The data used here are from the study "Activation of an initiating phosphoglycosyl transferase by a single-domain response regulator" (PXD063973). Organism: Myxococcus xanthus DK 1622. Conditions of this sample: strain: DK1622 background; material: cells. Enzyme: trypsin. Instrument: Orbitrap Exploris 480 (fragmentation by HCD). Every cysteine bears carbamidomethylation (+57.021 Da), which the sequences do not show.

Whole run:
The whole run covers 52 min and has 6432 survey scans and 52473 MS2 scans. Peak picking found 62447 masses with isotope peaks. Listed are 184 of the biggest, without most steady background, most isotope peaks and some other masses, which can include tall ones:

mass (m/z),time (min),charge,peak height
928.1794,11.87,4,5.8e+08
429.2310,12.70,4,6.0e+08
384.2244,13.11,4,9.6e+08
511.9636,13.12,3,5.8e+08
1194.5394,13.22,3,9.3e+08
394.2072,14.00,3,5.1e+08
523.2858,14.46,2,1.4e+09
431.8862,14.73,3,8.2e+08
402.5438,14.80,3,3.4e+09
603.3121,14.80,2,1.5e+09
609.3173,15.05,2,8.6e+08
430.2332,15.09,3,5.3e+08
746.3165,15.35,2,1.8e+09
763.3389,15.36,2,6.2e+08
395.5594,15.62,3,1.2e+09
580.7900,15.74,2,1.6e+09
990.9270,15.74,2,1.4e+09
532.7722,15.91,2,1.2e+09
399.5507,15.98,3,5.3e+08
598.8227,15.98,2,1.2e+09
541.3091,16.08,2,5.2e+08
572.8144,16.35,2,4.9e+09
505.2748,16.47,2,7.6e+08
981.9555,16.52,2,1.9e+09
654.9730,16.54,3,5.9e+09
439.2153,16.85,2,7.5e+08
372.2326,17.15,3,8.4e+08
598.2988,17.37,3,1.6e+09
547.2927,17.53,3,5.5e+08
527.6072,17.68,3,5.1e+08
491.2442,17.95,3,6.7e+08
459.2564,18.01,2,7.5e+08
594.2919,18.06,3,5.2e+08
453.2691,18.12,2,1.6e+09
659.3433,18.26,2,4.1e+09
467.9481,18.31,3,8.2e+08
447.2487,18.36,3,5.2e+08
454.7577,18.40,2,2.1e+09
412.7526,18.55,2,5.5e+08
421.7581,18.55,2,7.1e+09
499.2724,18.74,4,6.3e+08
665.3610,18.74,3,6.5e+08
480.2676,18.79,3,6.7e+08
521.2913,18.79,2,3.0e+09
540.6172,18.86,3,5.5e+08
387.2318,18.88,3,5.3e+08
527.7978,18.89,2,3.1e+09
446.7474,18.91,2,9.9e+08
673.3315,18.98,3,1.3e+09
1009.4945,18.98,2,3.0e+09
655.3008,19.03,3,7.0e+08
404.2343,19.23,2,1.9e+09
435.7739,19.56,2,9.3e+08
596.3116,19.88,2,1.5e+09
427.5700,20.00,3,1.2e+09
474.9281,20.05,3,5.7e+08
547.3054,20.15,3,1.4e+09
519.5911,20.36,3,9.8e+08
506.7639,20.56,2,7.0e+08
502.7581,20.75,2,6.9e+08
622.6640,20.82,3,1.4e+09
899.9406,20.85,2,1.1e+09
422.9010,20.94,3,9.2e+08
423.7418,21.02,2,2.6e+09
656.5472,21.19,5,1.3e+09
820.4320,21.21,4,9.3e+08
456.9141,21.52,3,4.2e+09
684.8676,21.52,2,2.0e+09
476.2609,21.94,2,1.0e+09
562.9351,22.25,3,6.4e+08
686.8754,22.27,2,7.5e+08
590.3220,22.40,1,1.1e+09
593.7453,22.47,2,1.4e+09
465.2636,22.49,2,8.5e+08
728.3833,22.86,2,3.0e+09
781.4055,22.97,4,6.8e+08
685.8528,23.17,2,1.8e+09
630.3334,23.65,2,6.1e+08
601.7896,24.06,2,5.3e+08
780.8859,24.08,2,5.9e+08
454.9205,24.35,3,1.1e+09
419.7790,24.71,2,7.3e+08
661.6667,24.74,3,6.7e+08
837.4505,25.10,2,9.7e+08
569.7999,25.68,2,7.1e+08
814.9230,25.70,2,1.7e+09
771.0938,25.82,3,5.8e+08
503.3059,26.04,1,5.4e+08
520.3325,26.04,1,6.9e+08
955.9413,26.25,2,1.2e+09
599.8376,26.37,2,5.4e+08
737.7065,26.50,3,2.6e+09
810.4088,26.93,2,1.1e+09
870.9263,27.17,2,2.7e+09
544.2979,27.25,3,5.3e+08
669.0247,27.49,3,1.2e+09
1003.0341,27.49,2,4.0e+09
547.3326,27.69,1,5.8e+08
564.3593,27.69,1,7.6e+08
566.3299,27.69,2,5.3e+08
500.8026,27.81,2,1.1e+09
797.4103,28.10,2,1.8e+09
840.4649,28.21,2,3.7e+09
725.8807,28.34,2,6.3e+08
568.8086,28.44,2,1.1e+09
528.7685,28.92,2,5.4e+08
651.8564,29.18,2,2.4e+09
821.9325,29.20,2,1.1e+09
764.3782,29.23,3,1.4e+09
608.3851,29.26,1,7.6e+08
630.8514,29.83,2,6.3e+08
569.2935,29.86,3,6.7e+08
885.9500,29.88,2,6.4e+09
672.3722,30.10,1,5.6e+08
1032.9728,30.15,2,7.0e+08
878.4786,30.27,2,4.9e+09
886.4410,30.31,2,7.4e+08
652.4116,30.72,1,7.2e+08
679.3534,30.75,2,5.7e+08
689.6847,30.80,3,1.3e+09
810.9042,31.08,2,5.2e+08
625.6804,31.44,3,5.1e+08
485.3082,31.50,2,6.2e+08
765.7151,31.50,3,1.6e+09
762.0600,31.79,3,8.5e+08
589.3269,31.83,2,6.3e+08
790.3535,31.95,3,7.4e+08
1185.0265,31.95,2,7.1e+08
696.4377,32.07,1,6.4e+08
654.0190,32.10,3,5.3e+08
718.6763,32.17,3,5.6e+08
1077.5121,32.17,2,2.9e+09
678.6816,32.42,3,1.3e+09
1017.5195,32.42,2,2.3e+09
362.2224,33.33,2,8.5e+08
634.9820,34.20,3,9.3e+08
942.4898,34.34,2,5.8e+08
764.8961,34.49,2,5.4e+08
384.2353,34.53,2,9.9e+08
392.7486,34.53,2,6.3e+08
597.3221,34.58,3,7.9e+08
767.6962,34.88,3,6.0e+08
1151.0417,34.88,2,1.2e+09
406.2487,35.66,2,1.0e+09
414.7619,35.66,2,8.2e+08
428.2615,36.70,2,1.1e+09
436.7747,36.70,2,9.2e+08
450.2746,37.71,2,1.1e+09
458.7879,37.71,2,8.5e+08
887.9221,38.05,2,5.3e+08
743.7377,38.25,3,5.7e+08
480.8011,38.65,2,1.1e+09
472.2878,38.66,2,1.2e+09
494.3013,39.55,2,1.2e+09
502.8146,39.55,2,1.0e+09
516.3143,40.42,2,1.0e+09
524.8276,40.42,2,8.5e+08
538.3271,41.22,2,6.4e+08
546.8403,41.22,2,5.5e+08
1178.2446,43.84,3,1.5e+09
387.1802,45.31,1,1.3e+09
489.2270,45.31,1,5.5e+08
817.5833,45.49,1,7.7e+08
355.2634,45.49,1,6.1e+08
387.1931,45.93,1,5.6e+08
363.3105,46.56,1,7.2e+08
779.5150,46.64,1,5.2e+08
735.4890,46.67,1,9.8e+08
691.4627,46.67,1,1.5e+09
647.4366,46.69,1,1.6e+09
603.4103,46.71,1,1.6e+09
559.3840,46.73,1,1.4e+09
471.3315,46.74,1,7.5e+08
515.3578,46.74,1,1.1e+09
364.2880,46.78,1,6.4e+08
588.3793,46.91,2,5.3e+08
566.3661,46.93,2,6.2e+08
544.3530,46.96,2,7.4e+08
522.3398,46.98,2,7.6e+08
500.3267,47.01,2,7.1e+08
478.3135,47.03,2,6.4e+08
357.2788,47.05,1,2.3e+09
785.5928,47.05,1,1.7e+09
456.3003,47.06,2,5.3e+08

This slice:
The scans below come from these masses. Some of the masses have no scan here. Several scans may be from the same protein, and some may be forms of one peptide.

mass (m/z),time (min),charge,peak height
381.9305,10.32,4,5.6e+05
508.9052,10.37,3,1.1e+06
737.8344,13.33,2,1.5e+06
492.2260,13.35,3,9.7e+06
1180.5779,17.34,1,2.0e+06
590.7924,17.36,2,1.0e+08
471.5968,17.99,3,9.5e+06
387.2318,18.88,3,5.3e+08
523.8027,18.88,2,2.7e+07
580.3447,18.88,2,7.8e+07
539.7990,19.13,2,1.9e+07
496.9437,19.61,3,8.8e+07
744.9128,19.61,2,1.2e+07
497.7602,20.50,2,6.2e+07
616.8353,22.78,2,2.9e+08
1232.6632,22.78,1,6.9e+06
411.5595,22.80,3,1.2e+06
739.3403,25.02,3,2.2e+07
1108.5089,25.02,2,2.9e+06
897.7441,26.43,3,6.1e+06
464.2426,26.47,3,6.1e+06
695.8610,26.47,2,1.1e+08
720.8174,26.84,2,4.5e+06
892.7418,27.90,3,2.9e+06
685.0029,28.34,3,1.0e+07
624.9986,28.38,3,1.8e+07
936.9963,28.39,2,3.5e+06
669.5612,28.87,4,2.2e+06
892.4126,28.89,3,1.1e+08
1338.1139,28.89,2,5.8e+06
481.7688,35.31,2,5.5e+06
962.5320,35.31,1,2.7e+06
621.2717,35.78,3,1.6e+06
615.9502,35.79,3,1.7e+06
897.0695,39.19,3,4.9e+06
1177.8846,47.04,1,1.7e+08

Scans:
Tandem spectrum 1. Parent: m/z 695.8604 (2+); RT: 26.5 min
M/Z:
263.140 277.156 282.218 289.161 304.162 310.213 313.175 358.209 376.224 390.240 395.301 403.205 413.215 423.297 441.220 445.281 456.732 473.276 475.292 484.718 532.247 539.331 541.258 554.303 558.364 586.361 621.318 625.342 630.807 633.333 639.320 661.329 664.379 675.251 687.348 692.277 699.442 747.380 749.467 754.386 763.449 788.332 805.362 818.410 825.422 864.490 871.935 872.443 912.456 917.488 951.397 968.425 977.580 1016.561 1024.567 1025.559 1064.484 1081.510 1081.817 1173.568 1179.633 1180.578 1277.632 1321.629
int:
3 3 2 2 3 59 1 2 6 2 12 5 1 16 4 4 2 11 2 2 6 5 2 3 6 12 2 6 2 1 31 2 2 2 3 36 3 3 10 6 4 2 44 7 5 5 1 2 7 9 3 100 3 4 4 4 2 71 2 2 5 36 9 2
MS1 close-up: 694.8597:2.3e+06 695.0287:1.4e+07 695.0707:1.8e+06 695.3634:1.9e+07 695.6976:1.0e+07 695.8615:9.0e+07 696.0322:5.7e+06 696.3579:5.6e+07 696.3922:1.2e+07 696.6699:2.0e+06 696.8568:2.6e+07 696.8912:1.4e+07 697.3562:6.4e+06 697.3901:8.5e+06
Matched peaks: {"289.161": "y2", "403.205": "y3", "532.247": "y4", "692.277": "y5", "805.362": "y6", "968.425": "y7", "484.718": "y7(2+)", "1081.510": "y8", "541.258": "y8(2+)", "1180.578": "y9", "1277.632": "y10", "639.320": "y10(2+)", "310.213": "b3", "423.297": "b4", "586.361": "b5", "699.442": "b6", "675.251": "y5-17", "788.332": "y6-17", "951.397": "y7-17", "1064.484": "y8-17", "630.807": "y10-17(2+)", "282.218": "a3", "395.301": "a4", "558.364": "a5", "687.348": "precursor-17(2+)", "277.156": "internal IY", "376.224": "internal VIY", "390.240": "internal IYI", "473.276": "internal PVIY"}
Matches:
* LPVIYICENNR - 99%
Source protein: Pyruvate dehydrogenase E1 component subunit alpha (pdhA, Q1D8Y8)
Probably co-isolated: IGAVHSVVFGGFSAEALHER, charge 3, m/z 695.03; its peaks: y2 304.162, y3 441.220, y4 554.303, y5 625.342, b7 664.379, y6 754.386, b8 763.449, y7 825.422, y8 912.456, y11 1173.568

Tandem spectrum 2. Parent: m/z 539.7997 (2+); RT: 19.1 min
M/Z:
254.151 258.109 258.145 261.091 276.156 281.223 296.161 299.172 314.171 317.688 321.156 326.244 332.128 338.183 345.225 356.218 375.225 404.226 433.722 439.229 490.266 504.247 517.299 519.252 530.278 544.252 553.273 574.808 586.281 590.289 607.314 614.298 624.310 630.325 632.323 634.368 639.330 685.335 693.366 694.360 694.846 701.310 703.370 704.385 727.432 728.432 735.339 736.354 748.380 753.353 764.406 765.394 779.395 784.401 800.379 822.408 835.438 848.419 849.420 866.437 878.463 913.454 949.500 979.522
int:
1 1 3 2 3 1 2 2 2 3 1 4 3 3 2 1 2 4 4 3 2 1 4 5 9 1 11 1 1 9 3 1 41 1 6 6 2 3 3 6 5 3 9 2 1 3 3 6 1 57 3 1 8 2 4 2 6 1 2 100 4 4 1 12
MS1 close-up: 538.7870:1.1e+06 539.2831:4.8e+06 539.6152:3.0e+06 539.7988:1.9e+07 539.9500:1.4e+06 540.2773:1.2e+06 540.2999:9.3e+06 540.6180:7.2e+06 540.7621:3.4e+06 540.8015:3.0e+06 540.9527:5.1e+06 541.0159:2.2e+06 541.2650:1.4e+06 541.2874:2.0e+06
Matched peaks: {"338.183": "y2", "439.229": "y3", "553.273": "y4", "624.310": "y5", "753.353": "y6", "866.437": "y7", "433.722": "y7(2+)", "979.522": "y8", "490.266": "y8(2+)", "326.244": "b3", "321.156": "y2-17", "735.339": "y6-18", "848.419": "y7-18", "296.161": "internal LEA-18", "314.171": "internal LEA", "356.218": "internal LLE"}
Matches:
* VLLEANTYR - 99%
Source protein: Pyruvate dehydrogenase E1 component subunit alpha (pdhA, Q1D8Y8)

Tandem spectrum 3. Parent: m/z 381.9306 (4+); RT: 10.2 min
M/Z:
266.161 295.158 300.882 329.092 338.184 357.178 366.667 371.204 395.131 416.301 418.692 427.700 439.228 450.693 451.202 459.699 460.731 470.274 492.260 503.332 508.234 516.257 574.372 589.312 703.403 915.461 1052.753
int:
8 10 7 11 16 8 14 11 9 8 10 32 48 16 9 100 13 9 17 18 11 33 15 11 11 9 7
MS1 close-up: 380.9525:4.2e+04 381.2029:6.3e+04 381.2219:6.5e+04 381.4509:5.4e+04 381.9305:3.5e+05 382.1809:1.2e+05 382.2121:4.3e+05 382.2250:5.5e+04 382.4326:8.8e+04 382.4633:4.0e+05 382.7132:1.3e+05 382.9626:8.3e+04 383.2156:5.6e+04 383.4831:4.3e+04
Matched peaks: {"338.184": "y2", "439.228": "y3", "366.667": "b6(2+)", "459.699": "b8(2+)", "508.234": "b9(2+)", "492.260": "y4-18", "589.312": "y5-18", "295.158": "y5-18(2+)", "450.693": "b8-18(2+)"}
Matches:
* FRGHSM(ox)ADPATYR - 90%
Source protein: Pyruvate dehydrogenase E1 component subunit alpha (pdhA, Q1D8Y8)

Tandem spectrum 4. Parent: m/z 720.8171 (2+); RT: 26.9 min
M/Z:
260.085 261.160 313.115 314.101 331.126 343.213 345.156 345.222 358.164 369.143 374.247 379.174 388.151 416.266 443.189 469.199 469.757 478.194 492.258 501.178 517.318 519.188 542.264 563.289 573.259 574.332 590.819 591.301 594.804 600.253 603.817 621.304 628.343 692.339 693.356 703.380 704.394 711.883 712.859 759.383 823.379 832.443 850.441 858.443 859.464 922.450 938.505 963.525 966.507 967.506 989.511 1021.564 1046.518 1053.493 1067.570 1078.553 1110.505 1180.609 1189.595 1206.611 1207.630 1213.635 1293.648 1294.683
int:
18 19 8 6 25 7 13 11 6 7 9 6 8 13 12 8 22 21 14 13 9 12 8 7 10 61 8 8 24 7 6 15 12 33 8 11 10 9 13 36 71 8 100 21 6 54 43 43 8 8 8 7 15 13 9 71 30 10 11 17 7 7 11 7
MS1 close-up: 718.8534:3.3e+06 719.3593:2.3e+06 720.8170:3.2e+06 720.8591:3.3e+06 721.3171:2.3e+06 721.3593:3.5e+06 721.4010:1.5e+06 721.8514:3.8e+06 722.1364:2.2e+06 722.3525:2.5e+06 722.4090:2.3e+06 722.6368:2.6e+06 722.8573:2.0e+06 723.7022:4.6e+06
Matched peaks: {"379.174": "y3", "492.258": "y4", "621.304": "y5", "692.339": "y6", "823.379": "y7", "922.450": "y8", "1053.493": "y9", "1110.505": "y10", "260.085": "b3", "331.126": "b4", "388.151": "b5", "519.188": "b6", "628.343": "y6-64", "759.383": "y7-64", "1046.518": "y10-64", "313.115": "b4-18", "501.178": "b6-18", "600.253": "b7-18"}
Matches:
* GSDAGMVMAELM(ox)GR - 99%
Source protein: Pyruvate dehydrogenase E1 component subunit alpha (pdhA, Q1D8Y8)
Probably co-isolated: FSQDLEFGTAGLR, charge 2, m/z 720.86; its peaks: y3 345.222, b4 478.194, y6 574.332, y8 850.441, y9 963.525, y10 1078.553, y11 1206.611, y12 1293.648

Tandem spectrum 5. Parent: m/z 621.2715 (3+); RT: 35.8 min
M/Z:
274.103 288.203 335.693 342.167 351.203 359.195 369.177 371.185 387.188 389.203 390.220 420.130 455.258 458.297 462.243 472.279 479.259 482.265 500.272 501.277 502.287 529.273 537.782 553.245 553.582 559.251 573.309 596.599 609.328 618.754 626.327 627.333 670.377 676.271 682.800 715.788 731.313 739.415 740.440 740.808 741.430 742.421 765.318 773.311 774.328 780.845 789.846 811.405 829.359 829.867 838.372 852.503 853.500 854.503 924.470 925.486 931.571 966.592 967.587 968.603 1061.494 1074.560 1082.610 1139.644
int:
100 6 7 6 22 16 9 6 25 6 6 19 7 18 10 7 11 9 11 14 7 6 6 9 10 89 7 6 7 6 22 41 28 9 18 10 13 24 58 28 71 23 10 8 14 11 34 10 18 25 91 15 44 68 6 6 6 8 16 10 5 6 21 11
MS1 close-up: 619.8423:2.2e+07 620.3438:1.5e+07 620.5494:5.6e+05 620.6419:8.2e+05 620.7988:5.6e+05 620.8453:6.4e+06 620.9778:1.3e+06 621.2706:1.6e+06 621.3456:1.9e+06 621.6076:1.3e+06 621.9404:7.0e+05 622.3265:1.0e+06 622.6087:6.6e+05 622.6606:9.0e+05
Matched peaks: {"609.328": "y5", "811.405": "y7", "924.470": "y8", "682.800": "y12(2+)", "789.846": "y14(2+)", "838.372": "y15(2+)", "559.251": "y15(3+)", "731.313": "y13-18(2+)", "780.845": "y14-18(2+)", "829.359": "y15-18(2+)", "829.867": "y15-17(2+)"}
Matches:
* GEPVDGMDVLAMYEAVK with a calcium ion in place of two protons (+37.947 Da) (unlocalised) - 40%
Source protein: Pyruvate dehydrogenase E1 component subunit alpha (pdhA, Q1D8Y8), if the peptide is right

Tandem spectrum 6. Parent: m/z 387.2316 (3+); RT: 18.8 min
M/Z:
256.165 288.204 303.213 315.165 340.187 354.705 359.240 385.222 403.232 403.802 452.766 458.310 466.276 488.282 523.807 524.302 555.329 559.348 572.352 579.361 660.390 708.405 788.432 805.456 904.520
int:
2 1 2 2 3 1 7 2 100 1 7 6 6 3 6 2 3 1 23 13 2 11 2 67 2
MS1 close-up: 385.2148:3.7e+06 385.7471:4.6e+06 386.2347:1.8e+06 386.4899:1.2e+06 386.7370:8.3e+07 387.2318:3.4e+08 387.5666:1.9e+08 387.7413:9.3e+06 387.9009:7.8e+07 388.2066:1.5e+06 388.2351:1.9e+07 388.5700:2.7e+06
Matched peaks: {"303.213": "y2", "466.276": "y3", "579.361": "y4", "708.405": "y5", "354.705": "y5(2+)", "805.456": "y6", "403.232": "y6(2+)", "904.520": "y7", "452.766": "y7(2+)", "488.282": "y8(2+)", "523.807": "y9(2+)", "256.165": "b3", "788.432": "y6-17", "340.187": "internal PEI"}
Matches:
* IAAVPEIYKR - 99%
Source protein: Pyruvate dehydrogenase E1 component subunit alpha (pdhA, Q1D8Y8)

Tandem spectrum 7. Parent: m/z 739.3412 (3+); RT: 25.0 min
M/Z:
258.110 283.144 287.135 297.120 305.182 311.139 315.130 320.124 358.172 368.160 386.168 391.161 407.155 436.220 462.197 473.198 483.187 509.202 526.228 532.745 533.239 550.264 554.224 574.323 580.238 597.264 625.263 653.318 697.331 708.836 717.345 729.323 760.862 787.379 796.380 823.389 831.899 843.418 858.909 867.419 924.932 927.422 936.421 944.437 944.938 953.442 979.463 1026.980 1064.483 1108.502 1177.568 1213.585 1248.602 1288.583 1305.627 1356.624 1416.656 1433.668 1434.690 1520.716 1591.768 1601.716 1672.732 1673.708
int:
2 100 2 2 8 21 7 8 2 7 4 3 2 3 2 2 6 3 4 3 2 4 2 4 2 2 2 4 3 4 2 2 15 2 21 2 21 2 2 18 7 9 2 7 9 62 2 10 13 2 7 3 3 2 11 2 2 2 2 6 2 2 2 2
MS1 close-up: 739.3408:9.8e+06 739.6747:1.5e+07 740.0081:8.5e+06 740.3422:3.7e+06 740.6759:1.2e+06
Matched peaks: {"305.182": "y3", "436.220": "y4", "550.264": "y5", "697.331": "y6", "927.422": "y8", "1064.483": "y9", "532.745": "y9(2+)", "1177.568": "y10", "1248.602": "y11", "1305.627": "y12", "653.318": "y12(2+)", "717.345": "y13(2+)", "1520.716": "y14", "760.862": "y14(2+)", "796.380": "y15(2+)", "831.899": "y16(2+)", "867.419": "y17(2+)", "924.932": "y18(2+)", "953.442": "y19(2+)", "1026.980": "y20(2+)", "311.139": "b2", "368.160": "b3", "483.187": "b4", "554.224": "b5", "625.263": "b6", "533.239": "y5-17", "1416.656": "y13-17", "708.836": "y13-17(2+)", "787.379": "y15-18(2+)", "823.389": "y16-17(2+)", "858.909": "y17-17(2+)", "944.437": "y19-18(2+)", "283.144": "a2", "526.228": "a5", "597.264": "a6", "1108.502": "precursor(2+)", "258.110": "internal DAA", "287.135": "internal ASQ", "315.130": "internal GDAA", "320.124": "internal FGD", "358.172": "internal AASQ", "391.161": "internal FGDA", "944.938": "y19-18(2+) isotope"}
Matches:
* YFGDAAASQGALHETFNMASK - 99%
Source protein: Pyruvate dehydrogenase E1 component subunit alpha (pdhA, Q1D8Y8)

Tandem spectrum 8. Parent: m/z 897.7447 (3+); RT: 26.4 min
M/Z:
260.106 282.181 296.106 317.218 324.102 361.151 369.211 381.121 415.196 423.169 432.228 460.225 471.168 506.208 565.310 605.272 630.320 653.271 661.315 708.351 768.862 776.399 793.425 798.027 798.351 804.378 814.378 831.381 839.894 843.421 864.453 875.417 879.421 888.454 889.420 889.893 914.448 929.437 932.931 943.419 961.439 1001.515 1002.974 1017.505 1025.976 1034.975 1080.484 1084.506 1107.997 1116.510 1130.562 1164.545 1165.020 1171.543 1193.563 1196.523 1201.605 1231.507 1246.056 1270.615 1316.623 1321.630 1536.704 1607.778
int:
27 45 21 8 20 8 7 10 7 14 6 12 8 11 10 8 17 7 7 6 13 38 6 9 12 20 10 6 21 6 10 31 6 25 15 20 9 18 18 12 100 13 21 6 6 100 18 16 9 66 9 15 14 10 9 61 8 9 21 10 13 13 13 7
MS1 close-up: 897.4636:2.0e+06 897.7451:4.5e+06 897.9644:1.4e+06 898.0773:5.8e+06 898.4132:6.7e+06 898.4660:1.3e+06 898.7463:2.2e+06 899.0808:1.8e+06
Matched peaks: {"814.378": "y7", "943.419": "y8", "1080.484": "y9", "1193.563": "y10", "1321.630": "y12", "661.315": "y12(2+)", "1536.704": "y14", "768.862": "y14(2+)", "804.378": "y15(2+)", "839.894": "y16(2+)", "875.417": "y17(2+)", "932.931": "y18(2+)", "961.439": "y19(2+)", "1034.975": "y20(2+)", "1116.510": "y21(2+)", "1196.523": "y22(2+)", "1246.056": "y23(2+)", "460.225": "b4", "879.421": "y8-64", "831.381": "y16-17(2+)", "843.421": "y17-64(2+)", "929.437": "y19-64(2+)", "1002.974": "y20-64(2+)", "1025.976": "y20-18(2+)", "1084.506": "y21-64(2+)", "1107.997": "y21-17(2+)", "282.181": "b3-18", "605.272": "b5-18", "432.228": "a4", "260.106": "internal VC", "296.106": "internal CY-28", "324.102": "internal CY", "423.169": "internal VCY", "471.168": "internal CYF"}
Matches:
* VTVCYFGDAAASQGALHETFNM(ox)ASK - 99%
Source protein: Pyruvate dehydrogenase E1 component subunit alpha (pdhA, Q1D8Y8)

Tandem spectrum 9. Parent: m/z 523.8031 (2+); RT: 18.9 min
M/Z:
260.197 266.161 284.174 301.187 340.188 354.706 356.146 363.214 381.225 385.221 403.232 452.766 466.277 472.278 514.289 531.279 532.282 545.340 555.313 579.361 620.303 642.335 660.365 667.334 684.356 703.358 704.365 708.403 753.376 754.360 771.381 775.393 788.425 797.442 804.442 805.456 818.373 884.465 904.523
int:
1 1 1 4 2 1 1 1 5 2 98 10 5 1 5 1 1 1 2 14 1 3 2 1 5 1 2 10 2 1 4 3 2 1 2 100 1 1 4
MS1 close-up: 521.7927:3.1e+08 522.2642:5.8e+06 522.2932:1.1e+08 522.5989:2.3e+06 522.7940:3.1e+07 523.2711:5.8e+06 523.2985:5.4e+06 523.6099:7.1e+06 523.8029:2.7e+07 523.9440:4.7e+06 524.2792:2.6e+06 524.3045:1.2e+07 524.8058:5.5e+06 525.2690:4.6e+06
Against scan 6, the neutral mass is about 113.08 Da lighter. The two peak together, so the shorter may have broken off the longer in the ion source. Recurring here: scan 6's y3, y4, y5, y5(2+), y6, y6(2+), y7 and y7(2+).
Matched peaks: {"466.277": "y3", "579.361": "y4", "708.403": "y5", "354.706": "y5(2+)", "805.456": "y6", "403.232": "y6(2+)", "904.523": "y7", "452.766": "y7(2+)", "788.425": "y6-17", "340.188": "internal PEI"}
Matches:
* AAVPEIYKR - 99%
Source protein: Pyruvate dehydrogenase E1 component subunit alpha (pdhA, Q1D8Y8)

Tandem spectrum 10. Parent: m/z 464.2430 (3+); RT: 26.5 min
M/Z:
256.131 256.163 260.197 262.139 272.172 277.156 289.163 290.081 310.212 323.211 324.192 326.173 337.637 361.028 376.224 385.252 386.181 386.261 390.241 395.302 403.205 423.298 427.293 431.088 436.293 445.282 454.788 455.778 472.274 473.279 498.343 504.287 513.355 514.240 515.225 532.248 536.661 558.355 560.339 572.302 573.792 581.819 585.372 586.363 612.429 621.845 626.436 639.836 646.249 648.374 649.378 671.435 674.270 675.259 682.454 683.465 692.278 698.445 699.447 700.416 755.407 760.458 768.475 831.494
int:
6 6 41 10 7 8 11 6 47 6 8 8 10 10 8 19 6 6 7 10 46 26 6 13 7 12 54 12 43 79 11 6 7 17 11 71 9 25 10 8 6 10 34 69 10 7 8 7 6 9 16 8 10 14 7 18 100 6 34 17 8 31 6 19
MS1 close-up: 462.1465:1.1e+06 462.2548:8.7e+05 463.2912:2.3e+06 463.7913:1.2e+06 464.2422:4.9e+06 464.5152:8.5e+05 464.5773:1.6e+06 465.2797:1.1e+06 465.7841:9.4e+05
The same neutral mass as scan 1, in a different charge state and at about the same time. The peaks in common include scan 1's b3, b4, b5, b6, y2, y3, y4 and y5.
Matched peaks: {"289.163": "y2", "403.205": "y3", "532.248": "y4", "692.278": "y5", "310.212": "b3", "423.298": "b4", "586.363": "b5", "699.447": "b6", "386.181": "y3-17", "514.240": "y4-18", "515.225": "y4-17", "674.270": "y5-18", "675.259": "y5-17", "337.637": "y5-18(2+)", "395.302": "a4", "277.156": "internal IY", "290.081": "internal CE", "376.224": "internal VIY", "390.241": "internal IYI", "473.279": "internal PVIY"}
Matches:
* LPVIYICENNR - 99%
Source protein: Pyruvate dehydrogenase E1 component subunit alpha (pdhA, Q1D8Y8)

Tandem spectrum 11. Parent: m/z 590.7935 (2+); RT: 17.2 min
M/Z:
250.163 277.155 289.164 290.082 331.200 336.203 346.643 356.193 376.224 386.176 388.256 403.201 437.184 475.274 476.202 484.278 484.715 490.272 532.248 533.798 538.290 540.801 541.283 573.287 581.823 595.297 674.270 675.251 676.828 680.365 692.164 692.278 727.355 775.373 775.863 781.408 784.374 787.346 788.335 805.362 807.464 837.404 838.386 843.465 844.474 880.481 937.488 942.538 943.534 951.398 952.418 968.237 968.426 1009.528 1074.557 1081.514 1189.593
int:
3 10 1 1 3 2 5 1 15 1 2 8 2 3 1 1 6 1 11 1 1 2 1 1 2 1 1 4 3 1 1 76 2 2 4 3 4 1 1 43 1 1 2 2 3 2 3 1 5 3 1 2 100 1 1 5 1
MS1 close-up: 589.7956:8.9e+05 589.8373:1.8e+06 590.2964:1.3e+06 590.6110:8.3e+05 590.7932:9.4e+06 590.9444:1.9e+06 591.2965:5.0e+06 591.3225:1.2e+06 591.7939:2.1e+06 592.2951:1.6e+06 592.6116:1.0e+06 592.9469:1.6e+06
Relative to scan 1, the neutral mass is about 210.13 Da lighter. The peaks in common include scan 1's y2, y3, y4, y5, y6, y7, y7(2+) and y8. Shifted by that mass: scan 1's b5 to 376.224 (b3 here).
Matched peaks: {"289.164": "y2", "403.201": "y3", "532.248": "y4", "692.278": "y5", "346.643": "y5(2+)", "805.362": "y6", "968.426": "y7", "484.715": "y7(2+)", "1081.514": "y8", "376.224": "b3", "386.176": "y3-17", "674.270": "y5-18", "675.251": "y5-17", "787.346": "y6-18", "788.335": "y6-17", "951.398": "y7-17", "476.202": "y7-17(2+)", "277.155": "internal IY", "290.082": "internal CE", "437.184": "internal YIC"}
Matches:
* VIYICENNR - 99%
Source protein: Pyruvate dehydrogenase E1 component subunit alpha (pdhA, Q1D8Y8)

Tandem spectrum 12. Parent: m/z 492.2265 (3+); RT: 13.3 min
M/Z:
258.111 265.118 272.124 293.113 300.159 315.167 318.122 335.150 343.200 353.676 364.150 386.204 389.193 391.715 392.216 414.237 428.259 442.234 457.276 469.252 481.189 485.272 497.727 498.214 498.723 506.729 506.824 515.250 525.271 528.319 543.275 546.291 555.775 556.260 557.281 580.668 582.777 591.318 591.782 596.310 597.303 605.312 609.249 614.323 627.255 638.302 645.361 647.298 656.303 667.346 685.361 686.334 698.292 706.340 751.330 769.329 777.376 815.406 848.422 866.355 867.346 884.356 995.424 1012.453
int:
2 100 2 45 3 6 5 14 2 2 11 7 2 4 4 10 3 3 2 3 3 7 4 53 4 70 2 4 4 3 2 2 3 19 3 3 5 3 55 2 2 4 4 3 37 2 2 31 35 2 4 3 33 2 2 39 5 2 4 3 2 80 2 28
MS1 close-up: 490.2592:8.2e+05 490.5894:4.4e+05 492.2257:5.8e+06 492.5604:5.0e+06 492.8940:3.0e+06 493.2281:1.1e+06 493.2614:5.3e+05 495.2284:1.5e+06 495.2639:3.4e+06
Matched peaks: {"335.150": "y2", "498.214": "y3", "627.255": "y4", "698.292": "y5", "769.329": "y6", "884.356": "y7", "1012.453": "y8", "506.729": "y8(2+)", "556.260": "y9(2+)", "591.782": "y10(2+)", "656.303": "y11(2+)", "293.113": "b2", "364.150": "b3", "591.318": "b5", "706.340": "b6", "353.676": "b6(2+)", "777.376": "b7", "389.193": "b7(2+)", "848.422": "b8", "318.122": "y2-17", "481.189": "y3-17", "609.249": "y4-18", "995.424": "y8-17", "497.727": "y8-18(2+)", "582.777": "y10-18(2+)", "647.298": "y11-18(2+)", "265.118": "a2", "272.124": "internal AAE", "315.167": "internal KDA", "343.200": "internal VKD", "386.204": "internal KDAA", "414.237": "internal AVKD"}
Matches:
* YEAVKDAAEYCR - 99%
Source protein: Pyruvate dehydrogenase E1 component subunit alpha (pdhA, Q1D8Y8)

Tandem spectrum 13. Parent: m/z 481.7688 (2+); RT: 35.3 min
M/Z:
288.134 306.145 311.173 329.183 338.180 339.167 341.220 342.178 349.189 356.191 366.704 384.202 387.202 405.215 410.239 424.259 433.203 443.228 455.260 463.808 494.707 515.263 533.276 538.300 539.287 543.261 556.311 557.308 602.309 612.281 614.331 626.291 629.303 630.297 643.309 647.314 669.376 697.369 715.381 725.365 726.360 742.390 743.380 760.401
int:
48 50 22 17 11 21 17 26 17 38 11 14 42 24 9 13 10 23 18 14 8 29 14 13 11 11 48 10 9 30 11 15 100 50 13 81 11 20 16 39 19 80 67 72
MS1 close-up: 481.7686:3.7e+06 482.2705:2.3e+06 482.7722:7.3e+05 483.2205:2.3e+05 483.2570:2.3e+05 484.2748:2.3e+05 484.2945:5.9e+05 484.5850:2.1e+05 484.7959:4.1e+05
Matched peaks: {"306.145": "b3", "405.215": "b4", "533.276": "b5", "647.314": "b6", "760.401": "b7", "288.134": "b3-18", "387.202": "b4-18", "515.263": "b5-18", "629.303": "b6-18", "630.297": "b6-17", "742.390": "b7-18", "743.380": "b7-17", "311.173": "internal TVQ-18", "329.183": "internal TVQ", "341.220": "internal NLL", "342.178": "internal VQN", "356.191": "internal QNL", "443.228": "internal TVQN", "455.260": "internal VQNL"}
Matches:
* GFTVQNLLA - 95%
Source protein: DUF2378 family protein (MXAN_0658, Q1DEJ7)

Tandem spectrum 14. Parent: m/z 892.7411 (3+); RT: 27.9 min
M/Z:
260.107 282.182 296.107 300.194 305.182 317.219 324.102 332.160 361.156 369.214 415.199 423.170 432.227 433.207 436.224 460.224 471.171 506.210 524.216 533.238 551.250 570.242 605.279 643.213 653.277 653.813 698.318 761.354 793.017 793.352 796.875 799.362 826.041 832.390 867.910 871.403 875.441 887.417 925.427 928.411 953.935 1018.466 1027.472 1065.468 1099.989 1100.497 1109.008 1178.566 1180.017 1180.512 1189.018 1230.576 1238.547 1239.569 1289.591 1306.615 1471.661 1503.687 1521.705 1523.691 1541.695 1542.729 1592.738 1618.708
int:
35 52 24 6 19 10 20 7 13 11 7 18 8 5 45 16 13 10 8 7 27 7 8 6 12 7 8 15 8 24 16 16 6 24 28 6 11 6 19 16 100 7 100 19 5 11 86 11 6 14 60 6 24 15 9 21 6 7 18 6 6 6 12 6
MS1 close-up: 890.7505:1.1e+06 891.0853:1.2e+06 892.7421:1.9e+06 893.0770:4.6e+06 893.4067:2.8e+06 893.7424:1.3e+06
Against scan 8, this peptide measures about 15.01 Da lighter. The peaks in common include that scan's b4. Moved by the same mass: that scan's y7 to 799.362, y8 to 928.411, y9 to 1065.468, y10 to 1178.566, y12 to 1306.615.
Matched peaks: {"305.182": "y3", "436.224": "y4", "551.250": "y5", "698.318": "y6", "799.362": "y7", "928.411": "y8", "1065.468": "y9", "533.238": "y9(2+)", "1178.566": "y10", "1306.615": "y12", "653.813": "y12(2+)", "1521.705": "y14", "761.354": "y14(2+)", "1592.738": "y15", "796.875": "y15(2+)", "832.390": "y16(2+)", "867.910": "y17(2+)", "925.427": "y18(2+)", "953.935": "y19(2+)", "1027.472": "y20(2+)", "1109.008": "y21(2+)", "1189.018": "y22(2+)", "793.017": "y22(3+)", "1238.547": "y23(2+)", "826.041": "y23(3+)", "300.194": "b3", "460.224": "b4", "1289.591": "y12-17", "1503.687": "y14-18", "1018.466": "y20-18(2+)", "1099.989": "y21-18(2+)", "1100.497": "y21-17(2+)", "1180.017": "y22-18(2+)", "1180.512": "y22-17(2+)", "282.182": "b3-18", "605.279": "b5-18", "432.227": "a4", "260.107": "internal VC", "296.107": "internal CY-28", "324.102": "internal CY", "361.156": "internal TVC", "423.170": "internal VCY", "471.171": "internal CYF", "524.216": "internal TVCY", "570.242": "internal VCYF"}
Matches:
* VTVCYFGDAAASQGALHETFN(deam)MASK - 99%
Source protein: Pyruvate dehydrogenase E1 component subunit alpha (pdhA, Q1D8Y8)

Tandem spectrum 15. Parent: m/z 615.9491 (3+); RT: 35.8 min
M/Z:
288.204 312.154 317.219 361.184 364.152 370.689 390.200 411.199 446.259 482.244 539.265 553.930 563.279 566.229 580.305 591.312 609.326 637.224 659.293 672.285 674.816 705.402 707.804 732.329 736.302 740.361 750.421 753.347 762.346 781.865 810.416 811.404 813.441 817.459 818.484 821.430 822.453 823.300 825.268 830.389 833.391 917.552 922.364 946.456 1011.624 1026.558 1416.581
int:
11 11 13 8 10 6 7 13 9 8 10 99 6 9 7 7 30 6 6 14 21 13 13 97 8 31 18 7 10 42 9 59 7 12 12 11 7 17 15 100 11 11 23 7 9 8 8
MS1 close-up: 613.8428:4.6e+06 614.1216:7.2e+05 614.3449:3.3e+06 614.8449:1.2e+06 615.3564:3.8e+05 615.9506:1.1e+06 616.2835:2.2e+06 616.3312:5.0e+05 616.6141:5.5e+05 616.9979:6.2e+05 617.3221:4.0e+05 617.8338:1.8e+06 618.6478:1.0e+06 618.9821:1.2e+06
Matched peaks: {"317.219": "y3", "446.259": "y4", "609.326": "y5", "740.361": "y6", "370.689": "y6(2+)", "811.404": "y7", "674.816": "y12(2+)", "732.329": "y13(2+)", "781.865": "y14(2+)", "830.389": "y15(2+)", "553.930": "y15(3+)", "823.300": "b8", "922.364": "b9", "591.312": "y5-18", "312.154": "internal PVD", "364.152": "internal YEA", "637.224": "internal PVDGMD(na)"}
Matches:
* GEPVDGMDVLAMYEAVK and a sodium ion in place of a proton (+21.982 Da), position not fixed by the fragments - 90%
Source protein: Pyruvate dehydrogenase E1 component subunit alpha (pdhA, Q1D8Y8)

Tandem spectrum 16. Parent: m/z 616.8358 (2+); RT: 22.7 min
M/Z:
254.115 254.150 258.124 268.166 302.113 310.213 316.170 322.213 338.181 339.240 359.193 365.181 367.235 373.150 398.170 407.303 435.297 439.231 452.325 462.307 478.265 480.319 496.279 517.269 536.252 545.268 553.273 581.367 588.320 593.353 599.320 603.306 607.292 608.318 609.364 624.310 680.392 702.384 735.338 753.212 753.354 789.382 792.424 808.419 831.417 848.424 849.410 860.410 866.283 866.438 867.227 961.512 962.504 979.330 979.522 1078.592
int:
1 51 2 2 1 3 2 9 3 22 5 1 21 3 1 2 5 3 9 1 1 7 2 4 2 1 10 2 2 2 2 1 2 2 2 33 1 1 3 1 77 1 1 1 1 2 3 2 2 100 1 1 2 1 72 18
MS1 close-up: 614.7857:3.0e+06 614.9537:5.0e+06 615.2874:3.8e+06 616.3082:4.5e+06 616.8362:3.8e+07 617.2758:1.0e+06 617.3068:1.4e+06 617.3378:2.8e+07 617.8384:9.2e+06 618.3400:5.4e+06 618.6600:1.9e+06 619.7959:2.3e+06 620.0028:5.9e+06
Relative to scan 2, this peptide measures about 154.07 Da heavier. Recurring here: scan 2's y2, y3, y4, y5, y6, y7 and y8. Moved by the same mass: that scan's b3 to 480.319 (b5 here).
Matched peaks: {"338.181": "y2", "439.231": "y3", "553.273": "y4", "624.310": "y5", "753.354": "y6", "866.438": "y7", "979.522": "y8", "1078.592": "y9", "588.320": "y10(2+)", "254.150": "b3", "367.235": "b4", "480.319": "b5", "609.364": "b6", "680.392": "b7", "536.252": "y4-17", "735.338": "y6-18", "848.424": "y7-18", "849.410": "y7-17", "961.512": "y8-18", "962.504": "y8-17", "462.307": "b5-18", "339.240": "a4", "452.325": "a5", "581.367": "a6", "608.318": "precursor-17(2+)", "310.213": "internal PVL"}
Matches:
* GPVLLEANTYR - 99%
Source protein: Pyruvate dehydrogenase E1 component subunit alpha (pdhA, Q1D8Y8)

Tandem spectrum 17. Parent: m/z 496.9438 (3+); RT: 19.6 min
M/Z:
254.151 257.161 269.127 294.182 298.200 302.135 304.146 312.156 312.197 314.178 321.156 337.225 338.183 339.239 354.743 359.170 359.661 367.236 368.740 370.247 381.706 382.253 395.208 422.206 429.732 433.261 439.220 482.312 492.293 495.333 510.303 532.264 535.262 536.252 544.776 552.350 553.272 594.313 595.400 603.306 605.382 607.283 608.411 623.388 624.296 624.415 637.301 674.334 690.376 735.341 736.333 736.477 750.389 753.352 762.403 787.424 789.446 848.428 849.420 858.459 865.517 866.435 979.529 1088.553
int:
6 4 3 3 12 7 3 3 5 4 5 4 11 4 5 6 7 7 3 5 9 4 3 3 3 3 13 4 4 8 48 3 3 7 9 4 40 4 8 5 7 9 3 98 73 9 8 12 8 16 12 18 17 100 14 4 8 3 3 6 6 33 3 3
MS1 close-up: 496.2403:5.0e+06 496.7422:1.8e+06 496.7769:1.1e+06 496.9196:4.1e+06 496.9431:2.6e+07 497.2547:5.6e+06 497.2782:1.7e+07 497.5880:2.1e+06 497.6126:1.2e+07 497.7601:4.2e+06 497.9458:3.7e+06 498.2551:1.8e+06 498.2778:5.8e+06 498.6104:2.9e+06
Against scan 16, the neutral mass is about 256.15 Da heavier. Recurring here: scan 16's y2, y4, y6, y7 and y8. Moved by the same mass: scan 16's b3 to 510.303 (b6 here), b4 to 623.388 (b7 here), b5 to 736.477 (b8 here), b6 to 865.517 (b9 here).
Matched peaks: {"338.183": "y2", "553.272": "y4", "753.352": "y6", "866.435": "y7", "979.529": "y8", "257.161": "b3", "314.178": "b4", "510.303": "b6", "623.388": "b7", "312.197": "b7(2+)", "736.477": "b8", "368.740": "b8(2+)", "865.517": "b9", "433.261": "b9(2+)", "321.156": "y2-17", "422.206": "y3-17", "535.262": "y4-18", "536.252": "y4-17", "607.283": "y5-17", "304.146": "y5-17(2+)", "735.341": "y6-18", "736.333": "y6-17", "848.428": "y7-18", "849.420": "y7-17", "492.293": "b6-18", "605.382": "b7-18", "482.312": "a6", "254.151": "internal GPV", "367.236": "internal GPVL"}
Matches:
* AGKGPVLLEANTYR - 99%
Source protein: Pyruvate dehydrogenase E1 component subunit alpha (pdhA, Q1D8Y8)

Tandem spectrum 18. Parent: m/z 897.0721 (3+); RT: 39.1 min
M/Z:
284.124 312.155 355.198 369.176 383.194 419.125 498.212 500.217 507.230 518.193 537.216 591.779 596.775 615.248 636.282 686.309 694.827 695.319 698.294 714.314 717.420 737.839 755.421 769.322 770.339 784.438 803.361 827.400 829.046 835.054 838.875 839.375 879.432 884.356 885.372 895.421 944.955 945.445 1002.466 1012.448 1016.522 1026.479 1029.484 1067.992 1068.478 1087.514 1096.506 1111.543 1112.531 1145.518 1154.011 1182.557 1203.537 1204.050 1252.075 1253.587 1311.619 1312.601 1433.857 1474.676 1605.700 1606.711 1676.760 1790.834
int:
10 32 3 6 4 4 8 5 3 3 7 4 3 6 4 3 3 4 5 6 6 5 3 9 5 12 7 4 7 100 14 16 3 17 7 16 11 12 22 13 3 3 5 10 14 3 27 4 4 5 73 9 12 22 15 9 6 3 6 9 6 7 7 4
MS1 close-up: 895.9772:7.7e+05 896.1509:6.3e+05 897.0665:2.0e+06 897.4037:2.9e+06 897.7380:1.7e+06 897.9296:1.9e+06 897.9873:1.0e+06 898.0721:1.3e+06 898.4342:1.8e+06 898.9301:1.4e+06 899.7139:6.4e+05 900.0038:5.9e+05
Against scan 12, the neutral mass is about 1214.54 Da heavier. Shared peaks include scan 12's y5, y6, y7, y8 and y10(2+).
Matched peaks: {"698.294": "y5", "769.322": "y6", "884.356": "y7", "1012.448": "y8", "1182.557": "y10", "591.779": "y10(2+)", "1311.619": "y11", "1474.676": "y12", "737.839": "y12(2+)", "1605.700": "y13", "803.361": "y13(2+)", "1676.760": "y14", "838.875": "y14(2+)", "895.421": "y15(2+)", "944.955": "y16(2+)", "1002.466": "y17(2+)", "1067.992": "y18(2+)", "1154.011": "y20(2+)", "1203.537": "y21(2+)", "1252.075": "y22(2+)", "835.054": "y22(3+)", "284.124": "b3", "383.194": "b4", "498.212": "b5", "1096.506": "b21(2+)", "1145.518": "y20-17(2+)", "1087.514": "b21-18(2+)", "355.198": "a4", "312.155": "internal PVD", "369.176": "internal PVDG", "419.125": "internal DGMD", "500.217": "internal PVDGM", "615.248": "internal PVDGMD", "839.375": "y14(2+) isotope", "1606.711": "y13 isotope"}
Matches:
* GEPVDGMDVLAMYEAVKDAAEYCR - 99%
Source protein: Pyruvate dehydrogenase E1 component subunit alpha (pdhA, Q1D8Y8)

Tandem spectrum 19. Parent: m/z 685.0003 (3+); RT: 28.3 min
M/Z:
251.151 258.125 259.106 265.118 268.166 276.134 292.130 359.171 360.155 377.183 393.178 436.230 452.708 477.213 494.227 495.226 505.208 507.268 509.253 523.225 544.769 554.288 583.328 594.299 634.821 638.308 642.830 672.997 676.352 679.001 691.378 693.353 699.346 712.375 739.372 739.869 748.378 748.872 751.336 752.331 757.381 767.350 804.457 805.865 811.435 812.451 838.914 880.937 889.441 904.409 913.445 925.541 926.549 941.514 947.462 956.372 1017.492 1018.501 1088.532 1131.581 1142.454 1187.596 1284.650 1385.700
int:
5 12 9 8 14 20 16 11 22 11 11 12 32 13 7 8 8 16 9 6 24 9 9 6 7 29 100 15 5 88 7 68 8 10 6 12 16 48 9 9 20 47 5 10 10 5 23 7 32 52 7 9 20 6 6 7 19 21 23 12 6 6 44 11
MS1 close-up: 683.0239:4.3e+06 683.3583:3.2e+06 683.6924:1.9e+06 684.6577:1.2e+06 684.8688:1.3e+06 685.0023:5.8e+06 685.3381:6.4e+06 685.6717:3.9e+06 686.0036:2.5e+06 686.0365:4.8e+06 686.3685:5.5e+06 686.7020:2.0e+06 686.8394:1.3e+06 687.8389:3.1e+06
Matched peaks: {"436.230": "y4", "507.268": "y5", "638.308": "y6", "767.350": "y7", "904.409": "y8", "452.708": "y8(2+)", "1017.492": "y9", "509.253": "y9(2+)", "1088.532": "y10", "544.769": "y10(2+)", "1187.596": "y11", "594.299": "y11(2+)", "1284.650": "y12", "642.830": "y12(2+)", "1385.700": "y13", "693.353": "y13(2+)", "757.381": "y14(2+)", "838.914": "y15(2+)", "889.441": "y16(2+)", "276.134": "b2", "377.183": "b3", "748.378": "y14-18(2+)", "748.872": "y14-17(2+)", "258.125": "b2-18", "259.106": "b2-17", "359.171": "b3-18", "360.155": "b3-17", "751.336": "b6-18", "752.331": "b6-17", "947.462": "b8-18", "1018.501": "b9-18", "1131.581": "b10-18", "634.821": "b11-18(2+)", "699.346": "b12-18(2+)", "679.001": "precursor-18(3+)", "251.151": "internal LH", "265.118": "internal TY", "268.166": "internal PVA", "292.130": "internal YQ", "393.178": "internal TYQ", "494.227": "internal TYQT"}
Matches:
* QFTYQTPVALHEMAGGFR - 99%
Source protein: DUF2378 family protein (MXAN_0658, Q1DEJ7)
Probably co-isolated: DSLHEQDMWVVEGLTHR, charge 3, m/z 684.66; its peaks: y5 583.328, y6 712.375, b8 956.372, b9 1142.454

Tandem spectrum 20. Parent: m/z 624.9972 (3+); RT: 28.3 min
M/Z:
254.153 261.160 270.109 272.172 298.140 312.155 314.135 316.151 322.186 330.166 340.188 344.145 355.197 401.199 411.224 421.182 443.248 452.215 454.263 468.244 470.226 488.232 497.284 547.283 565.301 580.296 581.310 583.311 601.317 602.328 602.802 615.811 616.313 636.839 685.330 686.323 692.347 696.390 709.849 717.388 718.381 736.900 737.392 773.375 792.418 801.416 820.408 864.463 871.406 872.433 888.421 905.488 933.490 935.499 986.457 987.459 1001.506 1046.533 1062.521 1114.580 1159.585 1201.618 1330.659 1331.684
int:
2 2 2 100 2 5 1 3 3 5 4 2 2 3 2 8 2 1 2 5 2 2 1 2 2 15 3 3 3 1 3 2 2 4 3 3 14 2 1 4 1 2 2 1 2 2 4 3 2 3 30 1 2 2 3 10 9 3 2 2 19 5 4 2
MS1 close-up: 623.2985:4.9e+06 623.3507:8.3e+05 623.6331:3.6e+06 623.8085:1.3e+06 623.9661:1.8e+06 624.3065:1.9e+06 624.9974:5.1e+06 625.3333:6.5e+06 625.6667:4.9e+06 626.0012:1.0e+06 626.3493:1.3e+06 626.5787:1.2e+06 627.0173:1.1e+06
Matched peaks: {"272.172": "y2", "692.347": "y6", "820.408": "y7", "933.490": "y8", "1062.521": "y9", "1159.585": "y10", "580.296": "y10(2+)", "636.839": "y11(2+)", "736.900": "y13(2+)", "401.199": "b4", "488.232": "b5", "601.317": "b6", "801.416": "b15(2+)", "254.153": "b3-18", "470.226": "b5-18", "583.311": "b6-18", "696.390": "b7-18", "792.418": "b15-18(2+)", "298.140": "internal VES-18", "312.155": "internal ESL-18", "316.151": "internal VES", "330.166": "internal ESL", "340.188": "internal LPE", "421.182": "internal PHAD", "443.248": "internal ESLL", "468.244": "internal PELQ", "565.301": "internal PELQP"}
Matches:
* TAVESLLPELQPHADPR - 99%
Source protein: DUF2378 family protein (MXAN_0658, Q1DEJ7)

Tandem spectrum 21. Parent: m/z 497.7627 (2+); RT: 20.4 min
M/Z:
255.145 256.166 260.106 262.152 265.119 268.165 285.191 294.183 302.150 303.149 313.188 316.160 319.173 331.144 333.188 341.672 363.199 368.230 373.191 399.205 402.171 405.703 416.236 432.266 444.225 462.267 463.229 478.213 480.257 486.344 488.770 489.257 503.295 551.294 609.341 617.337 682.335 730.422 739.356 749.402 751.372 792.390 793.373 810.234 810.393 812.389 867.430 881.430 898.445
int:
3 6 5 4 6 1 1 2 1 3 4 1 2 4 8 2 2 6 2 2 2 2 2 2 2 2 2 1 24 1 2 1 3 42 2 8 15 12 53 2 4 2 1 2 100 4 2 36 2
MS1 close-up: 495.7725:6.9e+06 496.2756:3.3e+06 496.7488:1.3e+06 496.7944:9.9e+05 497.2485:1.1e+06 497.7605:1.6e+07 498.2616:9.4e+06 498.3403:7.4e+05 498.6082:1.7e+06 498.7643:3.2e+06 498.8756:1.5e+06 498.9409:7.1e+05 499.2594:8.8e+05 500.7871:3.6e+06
Matched peaks: {"262.152": "y2", "333.188": "y3", "480.257": "y4", "551.294": "y5", "682.335": "y6", "341.672": "y6(2+)", "739.356": "y7", "810.393": "y8", "405.703": "y8(2+)", "881.430": "y9", "256.166": "b3", "313.188": "b4", "444.225": "b5", "316.160": "y3-17", "463.229": "y4-17", "792.390": "y8-18", "793.373": "y8-17", "285.191": "a4", "416.236": "a5", "260.106": "internal AGM", "331.144": "internal AAGM"}
Matches:
* LAAGMAFASR - 99%
Source protein: Pyruvate dehydrogenase E1 component subunit alpha (pdhA, Q1D8Y8)

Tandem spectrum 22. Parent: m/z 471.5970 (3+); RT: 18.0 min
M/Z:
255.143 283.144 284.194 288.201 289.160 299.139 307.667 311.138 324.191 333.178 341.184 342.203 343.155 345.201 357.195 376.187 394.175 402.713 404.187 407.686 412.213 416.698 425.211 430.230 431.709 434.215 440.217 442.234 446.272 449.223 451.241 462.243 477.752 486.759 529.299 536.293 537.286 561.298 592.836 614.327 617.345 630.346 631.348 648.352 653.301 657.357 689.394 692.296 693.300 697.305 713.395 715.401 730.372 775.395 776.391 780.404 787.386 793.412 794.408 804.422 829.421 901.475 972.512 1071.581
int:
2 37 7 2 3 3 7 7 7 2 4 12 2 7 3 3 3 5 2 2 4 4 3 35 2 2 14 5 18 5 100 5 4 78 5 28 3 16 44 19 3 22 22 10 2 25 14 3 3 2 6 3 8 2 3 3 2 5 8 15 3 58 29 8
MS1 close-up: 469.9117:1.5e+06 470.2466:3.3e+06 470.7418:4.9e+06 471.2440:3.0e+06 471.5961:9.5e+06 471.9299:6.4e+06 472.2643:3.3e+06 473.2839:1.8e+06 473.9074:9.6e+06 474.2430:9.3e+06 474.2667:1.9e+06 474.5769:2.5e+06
Matched peaks: {"288.201": "y2", "446.272": "y4", "561.298": "y5", "689.394": "y6", "345.201": "y6(2+)", "804.422": "y7", "402.713": "y7(2+)", "901.475": "y8", "451.241": "y8(2+)", "972.512": "y9", "486.759": "y9(2+)", "1071.581": "y10", "536.293": "y10(2+)", "592.836": "y11(2+)", "657.357": "y12(2+)", "342.203": "b3", "442.234": "y8-18(2+)", "477.752": "y9-18(2+)", "648.352": "y12-18(2+)", "324.191": "b3-18", "284.194": "internal IVA", "341.184": "internal PDK"}
Matches:
* VEIVAPDKDGTLR - 99%
Source protein: DUF2378 family protein (MXAN_0658, Q1DEJ7)

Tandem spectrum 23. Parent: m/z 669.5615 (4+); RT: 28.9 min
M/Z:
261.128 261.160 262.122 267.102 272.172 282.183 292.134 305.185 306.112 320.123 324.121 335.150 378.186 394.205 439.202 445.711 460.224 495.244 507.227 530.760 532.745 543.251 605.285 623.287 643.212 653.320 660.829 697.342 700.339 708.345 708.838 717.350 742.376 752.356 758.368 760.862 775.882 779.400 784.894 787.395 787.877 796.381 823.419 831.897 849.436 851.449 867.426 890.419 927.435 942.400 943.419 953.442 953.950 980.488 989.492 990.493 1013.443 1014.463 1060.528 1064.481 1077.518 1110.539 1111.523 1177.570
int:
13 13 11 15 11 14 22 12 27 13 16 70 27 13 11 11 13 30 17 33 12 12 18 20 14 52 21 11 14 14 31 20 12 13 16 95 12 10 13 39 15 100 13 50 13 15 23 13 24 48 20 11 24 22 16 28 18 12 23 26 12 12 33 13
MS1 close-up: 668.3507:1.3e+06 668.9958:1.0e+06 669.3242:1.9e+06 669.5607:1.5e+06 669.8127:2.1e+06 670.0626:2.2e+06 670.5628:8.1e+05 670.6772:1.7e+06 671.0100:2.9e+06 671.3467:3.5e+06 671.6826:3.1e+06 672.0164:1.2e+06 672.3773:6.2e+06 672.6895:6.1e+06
Compared with scan 14, this peptide measures about 0.98 Da lighter. Recurring here: scan 14's b4 and y3. Shifted by that mass, divided by the ion's charge: that scan's y6 to 697.342, y8 to 927.435, y9 to 1064.481, y9(2+) to 532.745, y10 to 1177.570.
Matched peaks: {"305.185": "y3", "697.342": "y6", "927.435": "y8", "1064.481": "y9", "532.745": "y9(2+)", "1177.570": "y10", "653.320": "y12(2+)", "717.350": "y13(2+)", "760.862": "y14(2+)", "796.381": "y15(2+)", "831.897": "y16(2+)", "867.426": "y17(2+)", "953.442": "y19(2+)", "460.224": "b4", "623.287": "b5", "942.400": "b8", "1013.443": "b9", "708.345": "y13-18(2+)", "708.838": "y13-17(2+)", "787.877": "y15-17(2+)", "282.183": "b3-18", "605.285": "b5-18", "752.356": "b6-18", "1111.523": "b21-18(2+)", "320.123": "internal FGD", "953.950": "y19(2+) isotope"}
Matches:
* VTVCYFGDAAASQGALHETFNMASK - 99%
Source protein: Pyruvate dehydrogenase E1 component subunit alpha (pdhA, Q1D8Y8)

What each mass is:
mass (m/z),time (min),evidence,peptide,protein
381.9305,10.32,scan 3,FRGHSM(ox)ADPATYR,pdhA
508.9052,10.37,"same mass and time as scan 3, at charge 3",FRGHSM(ox)ADPATYR,pdhA
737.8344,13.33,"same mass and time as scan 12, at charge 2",YEAVKDAAEYCR,pdhA
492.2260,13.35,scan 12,YEAVKDAAEYCR,pdhA
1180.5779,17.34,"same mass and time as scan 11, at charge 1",VIYICENNR,pdhA
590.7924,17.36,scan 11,VIYICENNR,pdhA
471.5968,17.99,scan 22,VEIVAPDKDGTLR,DUF2378 family protein (Q1DEJ7)
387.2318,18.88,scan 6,IAAVPEIYKR,pdhA
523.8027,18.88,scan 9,AAVPEIYKR,pdhA
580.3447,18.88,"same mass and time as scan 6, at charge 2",IAAVPEIYKR,pdhA
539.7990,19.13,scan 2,VLLEANTYR,pdhA
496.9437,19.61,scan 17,AGKGPVLLEANTYR,pdhA
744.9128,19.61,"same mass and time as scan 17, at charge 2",AGKGPVLLEANTYR,pdhA
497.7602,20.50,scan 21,LAAGMAFASR,pdhA
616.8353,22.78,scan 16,GPVLLEANTYR,pdhA
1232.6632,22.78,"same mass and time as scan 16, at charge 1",GPVLLEANTYR,pdhA
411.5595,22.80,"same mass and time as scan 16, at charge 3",GPVLLEANTYR,pdhA
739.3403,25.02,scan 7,YFGDAAASQGALHETFNMASK,pdhA
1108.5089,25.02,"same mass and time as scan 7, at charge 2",YFGDAAASQGALHETFNMASK,pdhA
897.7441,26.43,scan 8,VTVCYFGDAAASQGALHETFNM(ox)ASK,pdhA
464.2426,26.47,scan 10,LPVIYICENNR,pdhA
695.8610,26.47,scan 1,LPVIYICENNR,pdhA
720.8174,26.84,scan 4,GSDAGMVMAELM(ox)GR,pdhA
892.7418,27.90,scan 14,VTVCYFGDAAASQGALHETFN(deam)MASK,pdhA
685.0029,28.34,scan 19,QFTYQTPVALHEMAGGFR,DUF2378 family protein (Q1DEJ7)
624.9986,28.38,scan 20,TAVESLLPELQPHADPR,DUF2378 family protein (Q1DEJ7)
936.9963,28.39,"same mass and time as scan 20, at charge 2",TAVESLLPELQPHADPR,DUF2378 family protein (Q1DEJ7)
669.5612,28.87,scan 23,VTVCYFGDAAASQGALHETFNMASK,pdhA
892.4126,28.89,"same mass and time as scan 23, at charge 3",VTVCYFGDAAASQGALHETFNMASK,pdhA
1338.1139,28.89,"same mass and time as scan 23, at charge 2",VTVCYFGDAAASQGALHETFNMASK,pdhA
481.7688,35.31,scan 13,GFTVQNLLA,DUF2378 family protein (Q1DEJ7)
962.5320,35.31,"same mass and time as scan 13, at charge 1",GFTVQNLLA,DUF2378 family protein (Q1DEJ7)
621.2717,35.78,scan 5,"GEPVDGMDVLAMYEAVK and a calcium ion in place of two protons (+37.947 Da), position not fixed by the fragments (only a guess)","pdhA, if the peptide is right"
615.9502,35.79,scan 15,GEPVDGMDVLAMYEAVK + a sodium ion in place of a proton (+21.982 Da) (site open),pdhA
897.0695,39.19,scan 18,GEPVDGMDVLAMYEAVKDAAEYCR,pdhA
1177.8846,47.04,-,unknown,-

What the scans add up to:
- Scans 1, 2, 3, 4, 6, 7, 8, 9, 10, 11, 12, 14, 15, 16, 17, 18, 21 and 23: 15 peptides of Pyruvate dehydrogenase E1 component subunit alpha (pdhA, Q1D8Y8). These scans cover residues 93-106, 140-149, 156-180, 183-193, 203-212 and 220-270 of its 389 residues. Scan 5 may belong here too.
- Scans 13, 19, 20 and 22: 4 peptides of DUF2378 family protein (MXAN_0658, Q1DEJ7). These scans cover residues 12-20, 33-49, 141-158 and 171-183 of its 189 residues.